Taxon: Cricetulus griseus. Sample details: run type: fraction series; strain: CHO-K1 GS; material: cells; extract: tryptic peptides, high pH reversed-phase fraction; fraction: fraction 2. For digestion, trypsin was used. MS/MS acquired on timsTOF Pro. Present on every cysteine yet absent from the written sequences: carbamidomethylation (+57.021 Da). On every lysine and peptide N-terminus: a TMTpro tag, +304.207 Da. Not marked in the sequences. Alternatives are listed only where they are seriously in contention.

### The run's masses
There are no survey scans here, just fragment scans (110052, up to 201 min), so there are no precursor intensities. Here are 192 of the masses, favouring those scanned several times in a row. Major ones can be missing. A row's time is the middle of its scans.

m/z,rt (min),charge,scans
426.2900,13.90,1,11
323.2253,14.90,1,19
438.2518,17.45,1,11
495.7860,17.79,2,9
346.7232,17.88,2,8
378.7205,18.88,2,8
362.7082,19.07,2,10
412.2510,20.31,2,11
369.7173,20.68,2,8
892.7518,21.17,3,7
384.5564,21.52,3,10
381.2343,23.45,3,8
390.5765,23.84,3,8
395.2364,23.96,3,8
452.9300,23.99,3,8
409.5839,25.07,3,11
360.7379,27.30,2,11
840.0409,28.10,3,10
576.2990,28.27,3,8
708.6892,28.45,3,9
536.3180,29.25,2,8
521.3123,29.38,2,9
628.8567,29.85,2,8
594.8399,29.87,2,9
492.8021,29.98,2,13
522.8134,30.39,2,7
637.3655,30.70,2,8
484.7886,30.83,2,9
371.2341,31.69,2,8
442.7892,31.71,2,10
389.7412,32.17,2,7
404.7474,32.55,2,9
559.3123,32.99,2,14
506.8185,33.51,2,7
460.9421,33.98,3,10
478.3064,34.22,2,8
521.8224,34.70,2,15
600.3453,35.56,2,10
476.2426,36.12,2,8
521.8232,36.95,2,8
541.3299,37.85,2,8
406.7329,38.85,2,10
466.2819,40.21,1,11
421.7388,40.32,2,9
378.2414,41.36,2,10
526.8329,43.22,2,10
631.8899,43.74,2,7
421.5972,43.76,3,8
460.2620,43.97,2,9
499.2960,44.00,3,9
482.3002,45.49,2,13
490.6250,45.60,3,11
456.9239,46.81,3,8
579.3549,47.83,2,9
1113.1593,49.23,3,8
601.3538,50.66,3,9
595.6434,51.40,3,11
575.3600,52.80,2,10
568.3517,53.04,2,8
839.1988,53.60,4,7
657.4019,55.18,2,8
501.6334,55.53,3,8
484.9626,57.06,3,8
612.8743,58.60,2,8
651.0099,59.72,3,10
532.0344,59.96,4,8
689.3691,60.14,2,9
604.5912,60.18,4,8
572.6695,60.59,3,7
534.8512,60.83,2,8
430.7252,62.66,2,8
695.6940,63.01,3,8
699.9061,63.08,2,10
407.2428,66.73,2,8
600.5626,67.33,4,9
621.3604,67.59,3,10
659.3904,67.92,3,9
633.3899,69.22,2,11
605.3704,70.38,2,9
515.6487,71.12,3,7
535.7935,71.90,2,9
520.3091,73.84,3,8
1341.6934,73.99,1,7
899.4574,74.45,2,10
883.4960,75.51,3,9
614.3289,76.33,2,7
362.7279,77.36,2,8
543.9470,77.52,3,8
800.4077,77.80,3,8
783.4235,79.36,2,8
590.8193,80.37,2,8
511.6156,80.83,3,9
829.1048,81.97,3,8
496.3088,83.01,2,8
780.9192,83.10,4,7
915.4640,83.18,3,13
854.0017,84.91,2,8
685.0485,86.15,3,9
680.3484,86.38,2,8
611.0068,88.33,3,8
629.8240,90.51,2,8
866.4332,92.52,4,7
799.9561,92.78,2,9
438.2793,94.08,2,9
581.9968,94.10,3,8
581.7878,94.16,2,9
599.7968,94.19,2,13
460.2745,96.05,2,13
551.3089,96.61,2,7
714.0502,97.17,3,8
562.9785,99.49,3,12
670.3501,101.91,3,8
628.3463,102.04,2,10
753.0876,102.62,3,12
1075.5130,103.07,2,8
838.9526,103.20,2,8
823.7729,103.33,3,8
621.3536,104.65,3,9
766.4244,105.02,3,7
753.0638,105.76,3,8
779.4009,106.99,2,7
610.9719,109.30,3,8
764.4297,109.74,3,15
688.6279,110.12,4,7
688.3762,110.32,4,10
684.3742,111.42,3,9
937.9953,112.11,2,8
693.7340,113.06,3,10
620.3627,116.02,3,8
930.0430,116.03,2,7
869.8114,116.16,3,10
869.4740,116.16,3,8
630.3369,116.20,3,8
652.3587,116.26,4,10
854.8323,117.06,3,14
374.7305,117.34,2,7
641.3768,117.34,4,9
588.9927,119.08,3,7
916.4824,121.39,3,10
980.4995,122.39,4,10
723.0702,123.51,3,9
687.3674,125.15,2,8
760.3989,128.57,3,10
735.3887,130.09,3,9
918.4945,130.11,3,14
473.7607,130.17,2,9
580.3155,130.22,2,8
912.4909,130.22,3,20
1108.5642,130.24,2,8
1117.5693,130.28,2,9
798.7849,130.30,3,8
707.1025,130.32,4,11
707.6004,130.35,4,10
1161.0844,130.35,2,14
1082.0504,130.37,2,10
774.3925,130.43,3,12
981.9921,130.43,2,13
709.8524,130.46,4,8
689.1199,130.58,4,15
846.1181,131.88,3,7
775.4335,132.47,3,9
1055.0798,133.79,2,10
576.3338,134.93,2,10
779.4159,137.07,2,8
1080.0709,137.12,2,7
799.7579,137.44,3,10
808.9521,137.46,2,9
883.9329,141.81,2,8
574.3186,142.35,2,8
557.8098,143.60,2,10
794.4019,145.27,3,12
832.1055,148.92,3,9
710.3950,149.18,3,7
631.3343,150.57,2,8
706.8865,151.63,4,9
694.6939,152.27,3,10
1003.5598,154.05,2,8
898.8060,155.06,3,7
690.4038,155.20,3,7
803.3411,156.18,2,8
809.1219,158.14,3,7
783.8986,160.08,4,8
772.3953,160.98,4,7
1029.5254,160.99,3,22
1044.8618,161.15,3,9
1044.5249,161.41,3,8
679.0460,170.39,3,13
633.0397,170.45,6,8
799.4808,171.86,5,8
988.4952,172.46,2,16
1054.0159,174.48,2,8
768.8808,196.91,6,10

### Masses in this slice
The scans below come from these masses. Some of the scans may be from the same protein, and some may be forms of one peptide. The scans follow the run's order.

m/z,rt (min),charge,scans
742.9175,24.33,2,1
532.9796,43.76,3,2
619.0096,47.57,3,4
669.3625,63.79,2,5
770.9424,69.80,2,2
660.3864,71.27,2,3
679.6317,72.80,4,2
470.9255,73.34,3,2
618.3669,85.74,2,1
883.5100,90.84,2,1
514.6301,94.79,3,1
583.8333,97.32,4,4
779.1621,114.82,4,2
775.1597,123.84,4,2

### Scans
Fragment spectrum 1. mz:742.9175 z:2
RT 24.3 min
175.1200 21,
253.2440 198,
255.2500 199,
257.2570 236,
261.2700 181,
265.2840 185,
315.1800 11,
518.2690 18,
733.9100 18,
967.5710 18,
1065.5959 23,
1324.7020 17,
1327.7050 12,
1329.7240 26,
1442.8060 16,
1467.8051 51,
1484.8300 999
Fragment matches:
- y1 +R, 175.1200
- y4 +NTQ, 518.2690
- y6 +KD, 1065.5959
- b3 +DKD, 967.5710
- prec-H2O++, 733.9100
- prec, 1484.8300
Assignment: DKDNTQR
Confidence in the match: very likely
Competing matches: none

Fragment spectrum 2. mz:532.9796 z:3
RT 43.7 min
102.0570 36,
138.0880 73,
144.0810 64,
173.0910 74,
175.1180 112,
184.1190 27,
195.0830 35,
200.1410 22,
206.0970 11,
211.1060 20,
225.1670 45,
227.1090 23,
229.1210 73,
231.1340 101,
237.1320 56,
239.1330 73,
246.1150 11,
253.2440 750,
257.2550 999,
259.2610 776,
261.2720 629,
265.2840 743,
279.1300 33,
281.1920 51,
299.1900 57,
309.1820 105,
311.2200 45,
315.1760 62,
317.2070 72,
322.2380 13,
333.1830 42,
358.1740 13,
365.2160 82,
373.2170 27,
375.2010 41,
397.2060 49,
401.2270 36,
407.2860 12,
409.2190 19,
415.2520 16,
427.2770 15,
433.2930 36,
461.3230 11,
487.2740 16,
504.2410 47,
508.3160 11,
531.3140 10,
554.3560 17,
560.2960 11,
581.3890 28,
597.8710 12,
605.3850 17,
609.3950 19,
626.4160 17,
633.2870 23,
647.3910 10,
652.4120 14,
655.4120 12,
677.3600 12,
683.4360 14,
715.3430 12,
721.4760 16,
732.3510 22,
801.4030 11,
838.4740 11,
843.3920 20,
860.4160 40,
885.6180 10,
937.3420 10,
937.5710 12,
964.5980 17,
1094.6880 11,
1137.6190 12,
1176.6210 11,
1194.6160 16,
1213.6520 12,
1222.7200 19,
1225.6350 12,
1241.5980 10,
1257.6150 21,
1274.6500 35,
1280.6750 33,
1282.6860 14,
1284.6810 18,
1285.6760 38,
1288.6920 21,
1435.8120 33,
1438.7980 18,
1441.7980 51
Fragment matches:
- y1 +R, 175.1180
- y3 +AE, 375.2010
- y4 +E, 504.2410
- y5 +E, 633.2870
- y6 +V, 732.3510
- y7 +Q, 860.4160
- b2++ +KQ, 433.2930
- b5 +VEE, 1222.7200
- b6++ +A, 647.3910
- y3-NH3, 358.1740
- y7-NH3, 843.3920
- E immonium, 102.0570
Assignment: KQVEEAER
Confidence in the match: very likely
Competing matches: none

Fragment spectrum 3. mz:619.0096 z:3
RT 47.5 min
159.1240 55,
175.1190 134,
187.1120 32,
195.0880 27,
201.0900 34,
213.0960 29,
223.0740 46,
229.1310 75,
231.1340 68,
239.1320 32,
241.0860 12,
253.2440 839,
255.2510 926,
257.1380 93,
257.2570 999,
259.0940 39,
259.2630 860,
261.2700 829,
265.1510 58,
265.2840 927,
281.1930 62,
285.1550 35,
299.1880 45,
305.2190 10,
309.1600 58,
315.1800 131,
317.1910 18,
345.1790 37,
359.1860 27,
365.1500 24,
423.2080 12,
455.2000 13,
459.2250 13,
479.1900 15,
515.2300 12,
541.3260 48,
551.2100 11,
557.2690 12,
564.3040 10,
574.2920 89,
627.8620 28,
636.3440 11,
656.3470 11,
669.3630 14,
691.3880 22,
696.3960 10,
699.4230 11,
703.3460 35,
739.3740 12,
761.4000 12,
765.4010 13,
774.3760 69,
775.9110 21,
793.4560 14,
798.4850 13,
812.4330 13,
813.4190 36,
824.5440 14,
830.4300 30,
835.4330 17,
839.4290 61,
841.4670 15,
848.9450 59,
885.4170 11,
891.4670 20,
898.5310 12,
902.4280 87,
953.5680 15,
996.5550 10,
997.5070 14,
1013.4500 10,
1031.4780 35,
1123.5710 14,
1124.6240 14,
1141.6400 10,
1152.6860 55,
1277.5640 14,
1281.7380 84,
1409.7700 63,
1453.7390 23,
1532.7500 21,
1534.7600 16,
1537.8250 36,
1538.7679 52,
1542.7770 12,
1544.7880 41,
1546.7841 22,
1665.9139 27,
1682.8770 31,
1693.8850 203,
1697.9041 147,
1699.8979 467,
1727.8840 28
Fragment matches:
- y1 +R, 175.1190
- y3 +AA, 317.1910
- y5 +QE, 574.2920
- y6 +E, 703.3460
- y7 +A, 774.3760
- y8 +Q, 902.4280
- y9 +E, 1031.4780
- b2 +SK, 824.5440
- b4++ +EQ, 541.3260
- b5 +A, 1152.6860
- b6 +E, 1281.7380
- b7 +Q, 1409.7700
- y2-NH3, 229.1310
- y5-NH3, 557.2690
- y8-NH3, 885.4170
- y9-H2O, 1013.4500
- b7-H2O++, 696.3960
- b8-NH3++, 761.4000
Assignment: SKEQAEQEAAR
Confidence in the match: very likely
Competing matches: none

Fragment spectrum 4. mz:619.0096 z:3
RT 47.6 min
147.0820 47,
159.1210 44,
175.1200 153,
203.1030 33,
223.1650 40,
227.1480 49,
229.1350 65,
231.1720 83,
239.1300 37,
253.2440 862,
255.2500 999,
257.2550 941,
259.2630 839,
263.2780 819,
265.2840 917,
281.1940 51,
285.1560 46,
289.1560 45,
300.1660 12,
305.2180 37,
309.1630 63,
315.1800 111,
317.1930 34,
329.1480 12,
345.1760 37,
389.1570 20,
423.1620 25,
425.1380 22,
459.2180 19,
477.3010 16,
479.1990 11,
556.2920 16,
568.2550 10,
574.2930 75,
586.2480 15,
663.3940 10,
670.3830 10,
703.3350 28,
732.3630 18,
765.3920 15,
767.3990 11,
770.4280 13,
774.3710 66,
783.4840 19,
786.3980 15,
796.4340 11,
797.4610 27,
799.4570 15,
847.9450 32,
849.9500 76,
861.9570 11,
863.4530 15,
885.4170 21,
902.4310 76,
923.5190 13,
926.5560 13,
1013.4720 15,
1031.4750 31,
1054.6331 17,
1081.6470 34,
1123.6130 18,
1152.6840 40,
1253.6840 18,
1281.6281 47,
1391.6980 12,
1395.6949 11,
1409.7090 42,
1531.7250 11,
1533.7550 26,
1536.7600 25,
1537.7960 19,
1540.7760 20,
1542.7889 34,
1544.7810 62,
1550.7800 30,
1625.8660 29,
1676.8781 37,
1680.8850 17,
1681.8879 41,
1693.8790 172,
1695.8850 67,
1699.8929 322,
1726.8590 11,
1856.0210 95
The same precursor as scan 3 and at about the same time. Shared peaks include that scan's b5, y1, y3, y5, y6, y7, y8 and y9.
Fragment matches:
- y1 +R, 175.1200
- y3 +AA, 317.1930
- y5 +QE, 574.2930
- y6 +E, 703.3350
- y7 +A, 774.3710
- y8 +Q, 902.4310
- y9 +E, 1031.4750
- b3++ +SKE, 477.3010
- b4 +Q, 1081.6470
- b5 +A, 1152.6840
- b10, 1680.8850
- y3-NH3, 300.1660
- y9-H2O, 1013.4720
- b9-H2O++, 796.4340
Assignment: SKEQAEQEAAR
Confidence in the match: very likely
Competing matches: none

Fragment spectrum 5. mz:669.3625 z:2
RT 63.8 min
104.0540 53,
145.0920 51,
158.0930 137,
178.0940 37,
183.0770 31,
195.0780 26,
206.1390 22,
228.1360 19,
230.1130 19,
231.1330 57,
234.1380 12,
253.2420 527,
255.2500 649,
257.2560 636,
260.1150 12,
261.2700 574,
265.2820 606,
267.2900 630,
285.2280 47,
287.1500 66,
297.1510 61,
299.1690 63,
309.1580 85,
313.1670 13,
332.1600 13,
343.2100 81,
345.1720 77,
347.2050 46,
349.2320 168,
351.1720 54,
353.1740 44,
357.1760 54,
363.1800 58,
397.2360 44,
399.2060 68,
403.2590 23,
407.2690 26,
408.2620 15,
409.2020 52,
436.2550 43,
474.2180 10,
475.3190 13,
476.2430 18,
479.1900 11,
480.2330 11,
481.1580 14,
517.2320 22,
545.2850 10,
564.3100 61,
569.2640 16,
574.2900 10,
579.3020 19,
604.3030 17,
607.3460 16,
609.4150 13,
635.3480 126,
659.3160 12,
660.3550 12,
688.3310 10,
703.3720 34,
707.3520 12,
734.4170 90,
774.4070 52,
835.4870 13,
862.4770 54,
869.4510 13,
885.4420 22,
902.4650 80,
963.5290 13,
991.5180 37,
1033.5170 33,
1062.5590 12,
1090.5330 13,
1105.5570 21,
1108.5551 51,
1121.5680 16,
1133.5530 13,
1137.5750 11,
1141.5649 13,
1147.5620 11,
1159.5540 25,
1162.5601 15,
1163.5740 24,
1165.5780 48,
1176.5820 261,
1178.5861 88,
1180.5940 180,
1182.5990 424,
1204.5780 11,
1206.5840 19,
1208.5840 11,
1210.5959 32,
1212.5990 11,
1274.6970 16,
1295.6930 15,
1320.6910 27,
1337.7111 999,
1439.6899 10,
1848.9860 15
Fragment matches:
- y3 +ATR, 347.2050
- y4 +E, 476.2430
- y5 +Q, 604.3030
- y6 +V, 703.3720
- y7 +A, 774.4070
- y8 +Q, 902.4650
- b1 +M, 436.2550
- b2 +Q, 564.3100
- b3 +A, 635.3480
- b4 +V, 734.4170
- b5 +Q, 862.4770
- b6 +E, 991.5180
- b7 +A, 1062.5590
- y1-NH3, 158.0930
- y4-NH3++, 230.1130
- y8-NH3, 885.4420
- a1, 408.2620
- a6, 963.5290
- prec-H2O++, 660.3550
- prec, 1337.7111
- M immonium, 104.0540
Assignment: MQAVQEATR
Confidence in the match: very likely
Competing matches: none

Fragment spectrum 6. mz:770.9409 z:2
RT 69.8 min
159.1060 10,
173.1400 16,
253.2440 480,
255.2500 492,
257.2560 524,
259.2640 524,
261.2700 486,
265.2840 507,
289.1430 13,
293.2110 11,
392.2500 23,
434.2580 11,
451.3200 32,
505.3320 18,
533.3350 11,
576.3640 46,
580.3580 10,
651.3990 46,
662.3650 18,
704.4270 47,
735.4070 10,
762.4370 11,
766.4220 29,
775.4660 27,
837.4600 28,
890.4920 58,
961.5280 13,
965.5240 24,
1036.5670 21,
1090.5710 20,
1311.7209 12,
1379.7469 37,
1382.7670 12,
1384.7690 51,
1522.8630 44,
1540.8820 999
Fragment matches:
- y1 +K, 451.3200
- y2 +E, 580.3580
- y3 +A, 651.3990
- y4 +D, 766.4220
- y5 +A, 837.4600
- y6 +Q, 965.5240
- y7 +A, 1036.5670
- b1 +S, 392.2500
- b2 +L, 505.3320
- b3 +A, 576.3640
- b4 +Q, 704.4270
- b5 +A, 775.4660
- b6 +D, 890.4920
- b7 +A, 961.5280
- b8 +E, 1090.5710
- prec-NH3++, 762.4370
- prec, 1540.8820
Assignment: SLAQADAEK
Confidence in the match: very likely
Competing matches: none

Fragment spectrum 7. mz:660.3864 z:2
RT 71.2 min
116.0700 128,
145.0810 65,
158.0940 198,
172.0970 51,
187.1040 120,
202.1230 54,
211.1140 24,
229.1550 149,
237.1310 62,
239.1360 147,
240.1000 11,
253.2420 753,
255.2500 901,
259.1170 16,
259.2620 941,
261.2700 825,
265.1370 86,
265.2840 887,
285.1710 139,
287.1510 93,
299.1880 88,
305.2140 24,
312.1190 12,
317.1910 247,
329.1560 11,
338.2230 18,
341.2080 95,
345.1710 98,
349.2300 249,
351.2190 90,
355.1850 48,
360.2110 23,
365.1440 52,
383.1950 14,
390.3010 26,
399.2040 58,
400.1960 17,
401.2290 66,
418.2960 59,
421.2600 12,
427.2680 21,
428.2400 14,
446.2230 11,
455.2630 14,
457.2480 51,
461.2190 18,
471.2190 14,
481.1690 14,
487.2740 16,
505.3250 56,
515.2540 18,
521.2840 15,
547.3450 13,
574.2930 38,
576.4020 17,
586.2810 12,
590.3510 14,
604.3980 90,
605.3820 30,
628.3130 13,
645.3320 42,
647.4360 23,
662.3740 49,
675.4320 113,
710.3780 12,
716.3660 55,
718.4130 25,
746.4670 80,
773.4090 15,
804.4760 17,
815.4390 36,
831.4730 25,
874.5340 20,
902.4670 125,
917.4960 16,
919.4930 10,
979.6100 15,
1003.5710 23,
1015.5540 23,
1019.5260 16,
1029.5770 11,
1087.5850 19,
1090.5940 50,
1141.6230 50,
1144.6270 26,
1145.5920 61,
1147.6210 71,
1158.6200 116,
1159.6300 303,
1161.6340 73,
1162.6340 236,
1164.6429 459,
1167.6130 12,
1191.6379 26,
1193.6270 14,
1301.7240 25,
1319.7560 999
Fragment matches:
- y3 +AAR, 317.1910
- y5 +QE, 574.2930
- y6 +A, 645.3320
- y7 +A, 716.3660
- y8 +V, 815.4390
- y9 +S, 902.4670
- b1 +L, 418.2960
- b2 +S, 505.3250
- b3 +V, 604.3980
- b4 +A, 675.4320
- b5 +A, 746.4670
- b6 +Q, 874.5340
- b7 +E, 1003.5710
- y1-NH3, 158.0940
- y6-NH3, 628.3130
- a1, 390.3010
- a3, 576.4020
- a4, 647.4360
- prec, 1319.7560
- whole tag, 305.2140
Assignment: LSVAAQEAAR
Confidence in the match: very likely
Competing matches: none

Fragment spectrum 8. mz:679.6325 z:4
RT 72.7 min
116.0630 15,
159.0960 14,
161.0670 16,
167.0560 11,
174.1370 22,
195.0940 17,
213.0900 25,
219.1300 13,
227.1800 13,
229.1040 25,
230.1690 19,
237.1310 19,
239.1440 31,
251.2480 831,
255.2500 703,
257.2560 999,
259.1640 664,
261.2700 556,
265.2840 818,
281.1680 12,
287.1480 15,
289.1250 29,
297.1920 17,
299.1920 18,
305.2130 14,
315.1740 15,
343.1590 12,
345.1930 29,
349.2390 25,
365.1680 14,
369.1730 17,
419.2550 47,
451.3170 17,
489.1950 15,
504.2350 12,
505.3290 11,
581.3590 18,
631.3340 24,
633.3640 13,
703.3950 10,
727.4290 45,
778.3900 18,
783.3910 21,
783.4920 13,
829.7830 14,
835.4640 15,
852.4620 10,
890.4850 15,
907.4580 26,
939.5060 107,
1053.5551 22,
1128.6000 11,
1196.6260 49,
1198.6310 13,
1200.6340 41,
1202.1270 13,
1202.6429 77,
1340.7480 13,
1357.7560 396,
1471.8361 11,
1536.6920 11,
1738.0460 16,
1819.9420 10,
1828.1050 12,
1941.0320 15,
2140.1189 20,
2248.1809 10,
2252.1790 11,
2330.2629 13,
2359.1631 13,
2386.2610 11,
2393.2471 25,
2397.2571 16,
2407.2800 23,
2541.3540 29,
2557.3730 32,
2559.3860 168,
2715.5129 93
Compared with scan 6, this peptide measures about 1174.63 Da heavier. Shared peaks include that scan's b2 and b6. Moved by the same mass: that scan's y4 to 1941.0320 (y11 here), y6 to 2140.1189 (y13 here).
Fragment matches:
- y4, 504.2350
- y11, 1941.0320
- y13 +QA, 2140.1189
- b2 +SL, 505.3290
- b6, 890.4850
- b15, 2541.3540
- whole tag, 305.2130
Assignment: SLAQADAEKQKEEAER
Confidence in the match: very likely
Competing matches: none

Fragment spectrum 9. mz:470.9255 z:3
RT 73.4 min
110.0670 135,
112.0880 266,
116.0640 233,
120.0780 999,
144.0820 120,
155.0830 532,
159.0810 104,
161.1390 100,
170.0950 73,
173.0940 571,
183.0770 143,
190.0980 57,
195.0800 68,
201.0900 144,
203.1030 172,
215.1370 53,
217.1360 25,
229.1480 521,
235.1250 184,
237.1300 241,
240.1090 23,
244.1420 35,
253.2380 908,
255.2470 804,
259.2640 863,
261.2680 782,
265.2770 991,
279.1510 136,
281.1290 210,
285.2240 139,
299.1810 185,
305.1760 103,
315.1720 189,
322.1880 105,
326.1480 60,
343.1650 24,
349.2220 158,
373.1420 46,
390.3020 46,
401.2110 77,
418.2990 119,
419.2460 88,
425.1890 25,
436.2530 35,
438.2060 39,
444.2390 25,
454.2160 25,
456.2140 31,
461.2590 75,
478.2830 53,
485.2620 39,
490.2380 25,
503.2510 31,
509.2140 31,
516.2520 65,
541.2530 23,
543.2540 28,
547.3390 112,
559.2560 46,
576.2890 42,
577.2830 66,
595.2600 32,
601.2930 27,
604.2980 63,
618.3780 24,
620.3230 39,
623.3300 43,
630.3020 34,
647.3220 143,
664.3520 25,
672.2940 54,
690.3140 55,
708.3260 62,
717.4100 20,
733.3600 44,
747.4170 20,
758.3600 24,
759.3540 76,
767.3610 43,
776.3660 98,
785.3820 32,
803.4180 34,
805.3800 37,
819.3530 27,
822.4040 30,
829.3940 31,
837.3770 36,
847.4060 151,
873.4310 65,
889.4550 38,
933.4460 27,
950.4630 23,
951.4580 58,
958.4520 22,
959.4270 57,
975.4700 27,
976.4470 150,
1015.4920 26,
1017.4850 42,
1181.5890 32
Fragment matches:
- y2 +FR, 322.1880
- y3 +R, 478.2830
- y5 +AD, 664.3520
- b1 +L, 418.2990
- b2 +E, 547.3390
- b3 +A, 618.3780
- b4 +E, 747.4170
- y3-NH3, 461.2590
- y4-NH3, 576.2890
- y5-NH3, 647.3220
- y6-NH3, 776.3660
- y7-NH3, 847.4060
- y8-H2O, 975.4700
- y8-NH3, 976.4470
- a1, 390.3020
- R-NH3 immonium, 112.0880
- F immonium, 120.0780
Assignment: LEAEADRFR
Confidence in the match: near certain
Competing matches: none

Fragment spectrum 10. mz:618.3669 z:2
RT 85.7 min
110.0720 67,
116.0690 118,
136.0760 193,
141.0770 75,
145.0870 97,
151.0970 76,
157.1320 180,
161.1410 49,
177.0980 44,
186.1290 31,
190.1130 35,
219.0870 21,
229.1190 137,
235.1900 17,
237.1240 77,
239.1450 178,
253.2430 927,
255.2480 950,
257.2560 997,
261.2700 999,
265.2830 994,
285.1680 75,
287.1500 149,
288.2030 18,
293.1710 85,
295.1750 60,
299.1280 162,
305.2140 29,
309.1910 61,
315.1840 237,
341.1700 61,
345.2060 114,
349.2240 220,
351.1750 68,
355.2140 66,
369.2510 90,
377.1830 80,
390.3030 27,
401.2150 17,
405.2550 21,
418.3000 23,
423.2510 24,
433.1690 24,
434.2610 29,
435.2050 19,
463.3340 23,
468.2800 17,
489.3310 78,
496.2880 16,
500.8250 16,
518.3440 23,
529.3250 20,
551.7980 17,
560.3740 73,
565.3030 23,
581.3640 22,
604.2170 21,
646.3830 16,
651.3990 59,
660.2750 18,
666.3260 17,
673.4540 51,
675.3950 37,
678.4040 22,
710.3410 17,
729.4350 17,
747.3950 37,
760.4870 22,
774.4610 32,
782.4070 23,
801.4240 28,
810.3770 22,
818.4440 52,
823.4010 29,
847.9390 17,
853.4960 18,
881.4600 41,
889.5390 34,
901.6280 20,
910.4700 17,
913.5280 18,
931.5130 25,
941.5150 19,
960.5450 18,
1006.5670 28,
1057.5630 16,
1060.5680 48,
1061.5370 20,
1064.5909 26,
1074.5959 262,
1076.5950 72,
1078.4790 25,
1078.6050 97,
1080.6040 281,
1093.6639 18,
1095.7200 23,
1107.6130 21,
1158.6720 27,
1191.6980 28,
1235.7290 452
Fragment matches:
- y7, 747.3950
- y8 +A, 818.4440
- b1 +L, 418.3000
- b2 +A, 489.3310
- b3 +A, 560.3740
- b4 +I, 673.4540
- b5 +S, 760.4870
- b6 +E, 889.5390
- y8-NH3, 801.4240
- y8-NH3++, 401.2150
- a1, 390.3030
- prec, 1235.7290
- whole tag, 305.2140
Assignment: LAAISEATR
Confidence in the match: very likely
Competing matches: none

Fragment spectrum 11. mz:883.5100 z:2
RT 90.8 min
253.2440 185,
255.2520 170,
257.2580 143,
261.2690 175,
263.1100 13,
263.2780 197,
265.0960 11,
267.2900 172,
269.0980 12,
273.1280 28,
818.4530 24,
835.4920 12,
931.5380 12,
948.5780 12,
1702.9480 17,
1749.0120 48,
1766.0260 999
Fragment matches:
- y4, 835.4920
- y5 +L, 948.5780
- b5, 818.4530
- b6 +L, 931.5380
- prec, 1766.0260
Assignment: AEAELLQQQK
Confidence in the match: toss-up
Competing matches: none

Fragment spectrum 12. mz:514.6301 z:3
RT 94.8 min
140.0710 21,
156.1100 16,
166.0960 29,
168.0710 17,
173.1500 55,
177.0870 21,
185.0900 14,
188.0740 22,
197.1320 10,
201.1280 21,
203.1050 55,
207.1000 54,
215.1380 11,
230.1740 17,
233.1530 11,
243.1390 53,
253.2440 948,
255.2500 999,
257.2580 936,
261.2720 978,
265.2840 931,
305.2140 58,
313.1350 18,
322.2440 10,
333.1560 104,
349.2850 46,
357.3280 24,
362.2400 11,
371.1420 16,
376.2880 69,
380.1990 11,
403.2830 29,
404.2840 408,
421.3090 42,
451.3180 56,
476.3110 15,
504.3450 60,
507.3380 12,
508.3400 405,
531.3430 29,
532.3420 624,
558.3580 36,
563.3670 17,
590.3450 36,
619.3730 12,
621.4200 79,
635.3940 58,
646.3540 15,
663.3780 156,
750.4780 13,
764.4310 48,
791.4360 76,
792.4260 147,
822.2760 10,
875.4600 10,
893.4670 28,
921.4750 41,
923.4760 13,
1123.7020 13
Fragment matches:
- y1 +K, 451.3180
- y2 +G, 508.3400
- y3 +L, 621.4200
- y4 +E, 750.4780
- b1 +V, 404.2840
- b2 +Q, 532.3420
- b3 +M, 663.3780
- b4 +E, 792.4260
- b5 +E, 921.4750
- b3-NH3, 646.3540
- a1, 376.2880
- a2, 504.3450
- a3, 635.3940
- a4, 764.4310
- a5, 893.4670
- whole tag, 305.2140
Assignment: VQMEELGK
Confidence in the match: near certain
Competing matches: none

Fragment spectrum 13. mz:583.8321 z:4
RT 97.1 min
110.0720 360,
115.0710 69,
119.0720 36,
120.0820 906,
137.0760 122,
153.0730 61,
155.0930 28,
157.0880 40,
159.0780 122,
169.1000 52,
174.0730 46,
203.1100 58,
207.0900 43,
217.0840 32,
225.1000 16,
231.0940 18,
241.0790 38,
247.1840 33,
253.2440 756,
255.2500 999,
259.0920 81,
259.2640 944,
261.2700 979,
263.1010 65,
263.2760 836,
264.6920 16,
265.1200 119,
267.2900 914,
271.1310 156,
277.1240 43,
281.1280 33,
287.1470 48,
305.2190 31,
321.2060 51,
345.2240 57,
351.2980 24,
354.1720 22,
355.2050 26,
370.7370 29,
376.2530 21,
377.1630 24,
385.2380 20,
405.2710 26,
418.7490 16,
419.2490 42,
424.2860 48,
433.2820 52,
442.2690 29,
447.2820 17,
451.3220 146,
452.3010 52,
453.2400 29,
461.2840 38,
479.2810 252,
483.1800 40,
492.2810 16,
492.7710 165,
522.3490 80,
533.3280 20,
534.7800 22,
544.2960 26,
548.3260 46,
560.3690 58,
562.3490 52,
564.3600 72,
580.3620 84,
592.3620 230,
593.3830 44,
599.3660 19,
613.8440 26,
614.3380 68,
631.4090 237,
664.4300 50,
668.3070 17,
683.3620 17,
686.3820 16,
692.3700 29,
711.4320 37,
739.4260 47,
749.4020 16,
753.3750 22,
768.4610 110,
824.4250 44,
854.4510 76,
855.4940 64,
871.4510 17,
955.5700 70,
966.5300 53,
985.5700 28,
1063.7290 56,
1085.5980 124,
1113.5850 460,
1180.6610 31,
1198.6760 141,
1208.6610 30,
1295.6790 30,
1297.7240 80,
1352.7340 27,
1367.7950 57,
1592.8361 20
Fragment matches:
- y1 +K, 451.3220
- y2 +A, 522.3490
- y3 +A, 593.3830
- y4 +A, 664.4300
- y12++, 739.4260
- b1 +A, 376.2530
- b2 +A, 447.2820
- b3 +L, 560.3690
- b4 +A, 631.4090
- b5 +H, 768.4610
- b6 +S, 855.4940
- b7++ +E, 492.7710
- b8 +E, 1113.5850
- b9++ +I, 613.8440
- b10 +A, 1297.7240
- b6-H2O++, 419.2490
- b7-H2O, 966.5300
- b9-H2O, 1208.6610
- H immonium, 110.0720
Assignment: AALAHSEEIAATQAAAAK
Confidence in the match: near certain
Competing matches: none

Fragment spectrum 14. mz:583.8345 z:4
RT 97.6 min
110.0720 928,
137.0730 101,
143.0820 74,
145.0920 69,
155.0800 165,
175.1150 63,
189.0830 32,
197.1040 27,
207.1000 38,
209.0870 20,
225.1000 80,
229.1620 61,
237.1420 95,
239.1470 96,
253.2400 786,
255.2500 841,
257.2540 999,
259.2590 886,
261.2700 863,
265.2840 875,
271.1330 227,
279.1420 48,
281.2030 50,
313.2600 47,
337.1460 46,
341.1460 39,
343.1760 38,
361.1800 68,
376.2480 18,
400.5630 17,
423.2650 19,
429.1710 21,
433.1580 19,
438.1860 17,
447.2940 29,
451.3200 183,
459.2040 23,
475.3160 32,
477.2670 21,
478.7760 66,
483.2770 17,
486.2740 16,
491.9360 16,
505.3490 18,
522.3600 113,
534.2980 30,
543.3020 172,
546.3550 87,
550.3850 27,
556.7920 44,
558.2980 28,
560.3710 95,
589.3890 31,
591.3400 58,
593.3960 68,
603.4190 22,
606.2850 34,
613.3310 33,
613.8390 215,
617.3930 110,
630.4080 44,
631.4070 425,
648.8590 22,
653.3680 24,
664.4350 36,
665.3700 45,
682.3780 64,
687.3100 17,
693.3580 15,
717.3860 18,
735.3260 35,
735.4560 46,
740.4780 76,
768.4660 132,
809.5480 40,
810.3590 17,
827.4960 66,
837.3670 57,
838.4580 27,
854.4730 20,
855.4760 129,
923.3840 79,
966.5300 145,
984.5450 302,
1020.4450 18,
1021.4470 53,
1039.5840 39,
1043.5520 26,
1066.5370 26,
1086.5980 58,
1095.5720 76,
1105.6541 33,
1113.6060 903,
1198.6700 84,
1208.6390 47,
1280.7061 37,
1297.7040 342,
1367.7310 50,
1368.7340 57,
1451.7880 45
Same precursor as scan 13. Shared peaks include scan 13's b5, b8, b9++, b10, y1, y2, y3 and y4.
Fragment matches:
- y1 +K, 451.3200
- y2 +A, 522.3600
- y3 +A, 593.3960
- y4 +A, 664.4350
- y5 +A, 735.4560
- b1 +A, 376.2480
- b2 +A, 447.2940
- b3 +L, 560.3710
- b4 +A, 631.4070
- b5 +H, 768.4660
- b7 +SE, 984.5450
- b8 +E, 1113.6060
- b9++ +I, 613.8390
- b10 +A, 1297.7040
- b11 +A, 1368.7340
- b7-H2O, 966.5300
- b8-H2O, 1095.5720
- b9-H2O, 1208.6390
- b12-H2O, 1451.7880
- a4, 603.4190
- a5, 740.4780
- H immonium, 110.0720
Assignment: AALAHSEEIAATQAAAAK
Confidence in the match: near certain
Competing matches: none
Another precursor seems to contribute: VAAALPGMESTQDR, charge 3, m/z 583.98; its peaks: b3 546.3550, y5 606.2850, b4 617.3930, y6 735.3260, y8 923.3840, y9 1020.4450

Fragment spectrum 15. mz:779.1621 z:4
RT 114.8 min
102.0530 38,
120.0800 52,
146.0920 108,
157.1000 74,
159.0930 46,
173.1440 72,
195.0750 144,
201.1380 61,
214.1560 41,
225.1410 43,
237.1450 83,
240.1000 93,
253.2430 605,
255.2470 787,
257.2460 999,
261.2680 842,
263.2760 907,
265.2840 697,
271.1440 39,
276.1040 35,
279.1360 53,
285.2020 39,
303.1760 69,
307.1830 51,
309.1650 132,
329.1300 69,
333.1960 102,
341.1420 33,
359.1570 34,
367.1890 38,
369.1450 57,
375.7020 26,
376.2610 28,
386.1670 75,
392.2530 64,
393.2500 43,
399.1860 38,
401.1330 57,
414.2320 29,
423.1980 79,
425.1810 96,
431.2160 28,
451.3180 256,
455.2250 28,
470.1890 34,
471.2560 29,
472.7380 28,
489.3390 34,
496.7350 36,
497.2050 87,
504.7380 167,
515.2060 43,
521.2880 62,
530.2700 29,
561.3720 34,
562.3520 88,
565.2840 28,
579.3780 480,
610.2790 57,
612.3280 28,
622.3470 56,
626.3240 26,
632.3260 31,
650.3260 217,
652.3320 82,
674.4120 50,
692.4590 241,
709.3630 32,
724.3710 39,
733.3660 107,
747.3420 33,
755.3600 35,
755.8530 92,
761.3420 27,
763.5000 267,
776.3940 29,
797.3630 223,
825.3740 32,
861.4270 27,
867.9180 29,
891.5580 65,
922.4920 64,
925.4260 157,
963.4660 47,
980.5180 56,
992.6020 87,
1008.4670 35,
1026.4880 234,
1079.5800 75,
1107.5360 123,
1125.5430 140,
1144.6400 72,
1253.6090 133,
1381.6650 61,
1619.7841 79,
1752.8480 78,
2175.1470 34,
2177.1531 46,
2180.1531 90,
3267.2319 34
Fragment matches:
- y1 +K, 451.3180
- y2 +Q, 579.3780
- y3 +L, 692.4590
- y4 +A, 763.5000
- y5 +Q, 891.5580
- y6 +T, 992.6020
- b1 +S, 392.2530
- b2 +E, 521.2880
- b3 +E, 650.3260
- b4 +M(ox), 797.3630
- b5 +Q, 925.4260
- b6 +T, 1026.4880
- b7 +V, 1125.5430
- b8 +Q, 1253.6090
- b9 +Q, 1381.6650
- y2-H2O, 561.3720
- y2-NH3, 562.3520
- y13-NH3++, 922.4920
- b3-H2O, 632.3260
- b4-CH4SO, 733.3660
- b5-CH4SO, 861.4270
- b6-H2O, 1008.4670
- b7-H2O, 1107.5360
- a3, 622.3470
- int. QET, 359.1570
- int. QQE, 386.1670
- int. TQAL, 414.2320
Assignment: SEEM(ox)QTVQQEQILQETQALQK
Confidence in the match: near certain
Competing matches: none

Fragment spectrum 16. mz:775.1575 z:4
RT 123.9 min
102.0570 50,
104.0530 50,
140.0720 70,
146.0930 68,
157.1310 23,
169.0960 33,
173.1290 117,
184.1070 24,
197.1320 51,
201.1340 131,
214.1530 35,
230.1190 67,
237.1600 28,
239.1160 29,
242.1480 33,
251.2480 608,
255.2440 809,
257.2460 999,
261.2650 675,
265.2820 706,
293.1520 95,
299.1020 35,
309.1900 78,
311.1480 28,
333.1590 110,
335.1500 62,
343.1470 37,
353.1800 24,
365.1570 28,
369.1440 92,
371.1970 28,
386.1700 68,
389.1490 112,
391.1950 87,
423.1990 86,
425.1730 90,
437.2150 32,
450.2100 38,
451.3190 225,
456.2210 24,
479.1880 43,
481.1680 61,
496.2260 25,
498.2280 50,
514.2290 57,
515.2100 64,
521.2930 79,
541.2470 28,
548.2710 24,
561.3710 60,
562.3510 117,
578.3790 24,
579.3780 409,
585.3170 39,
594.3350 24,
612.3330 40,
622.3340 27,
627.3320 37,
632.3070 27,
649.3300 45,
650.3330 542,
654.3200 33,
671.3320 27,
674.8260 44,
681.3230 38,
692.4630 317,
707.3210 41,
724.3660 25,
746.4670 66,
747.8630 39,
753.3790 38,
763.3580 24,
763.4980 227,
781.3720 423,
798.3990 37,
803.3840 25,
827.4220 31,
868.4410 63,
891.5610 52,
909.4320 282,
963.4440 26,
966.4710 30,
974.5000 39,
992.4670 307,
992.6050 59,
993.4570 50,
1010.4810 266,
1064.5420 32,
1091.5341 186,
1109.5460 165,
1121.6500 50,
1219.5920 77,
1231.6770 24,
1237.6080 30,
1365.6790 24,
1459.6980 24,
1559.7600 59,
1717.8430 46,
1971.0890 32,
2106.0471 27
Relative to scan 15, the neutral mass is about 16.02 Da lighter. Recurring here: that scan's b2, b3, y1, y2, y3, y4, y5 and y6. Shifted by that mass: that scan's b6 to 1010.4810, b7 to 1109.5460, b8 to 1237.6080.
Fragment matches:
- y1 +K, 451.3190
- y2 +Q, 579.3780
- y3 +L, 692.4630
- y4 +A, 763.4980
- y5 +Q, 891.5610
- y6 +T, 992.6050
- y7 +E, 1121.6500
- b2 +SE, 521.2930
- b3 +E, 650.3330
- b4 +M, 781.3720
- b5 +Q, 909.4320
- b6 +T, 1010.4810
- b7 +V, 1109.5460
- b8 +Q, 1237.6080
- b9 +Q, 1365.6790
- b15, 2106.0471
- y2-H2O, 561.3710
- y2-NH3, 562.3510
- y4-NH3, 746.4670
- y14-H2O, 1971.0890
- b4-H2O, 763.3580
- b6-H2O, 992.4670
- b6-NH3, 993.4570
- b7-H2O, 1091.5341
- b8-H2O, 1219.5920
- b12-H2O, 1717.8430
- a3, 622.3340
- a4, 753.3790
- int. QQE, 386.1700
- int. EMQ, 389.1490
- int. QQEQ, 514.2290
- M immonium, 104.0530
Assignment: SEEMQTVQQEQILQETQALQK
Confidence in the match: very likely
Competing matches: none

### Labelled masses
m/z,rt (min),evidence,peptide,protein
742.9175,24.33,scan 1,DKDNTQR,PLEC
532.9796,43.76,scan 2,KQVEEAER,PLEC
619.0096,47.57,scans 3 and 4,SKEQAEQEAAR,PLEC
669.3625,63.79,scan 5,MQAVQEATR,PLEC
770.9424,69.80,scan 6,SLAQADAEK,PLEC
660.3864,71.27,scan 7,LSVAAQEAAR,PLEC
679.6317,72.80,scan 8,SLAQADAEKQKEEAER,PLEC
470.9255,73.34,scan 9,LEAEADRFR,PLEC
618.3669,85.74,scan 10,LAAISEATR,PLEC
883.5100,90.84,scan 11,AEAELLQQQK (uncertain),"PLEC, if the peptide is right"
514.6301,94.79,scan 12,VQMEELGK,PLEC
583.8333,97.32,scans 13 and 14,AALAHSEEIAATQAAAAK,PLEC
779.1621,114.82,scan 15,SEEM(ox)QTVQQEQILQETQALQK,PLEC
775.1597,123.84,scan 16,SEEMQTVQQEQILQETQALQK,PLEC

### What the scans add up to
- Scans 1, 2, 3, 4, 5, 6, 7, 8, 9, 10, 12, 13, 14, 15 and 16: 12 peptides of Plectin (PLEC, Q9JI55). These scans cover residues 1582-1597, 1715-1723, 1765-1773, 1887-1897, 2035-2042, 2161-2168, 2184-2190, 2209-2218, 2242-2250, 2399-2419 and 2533-2550 of its 4473 residues. Scan 11 may belong here too.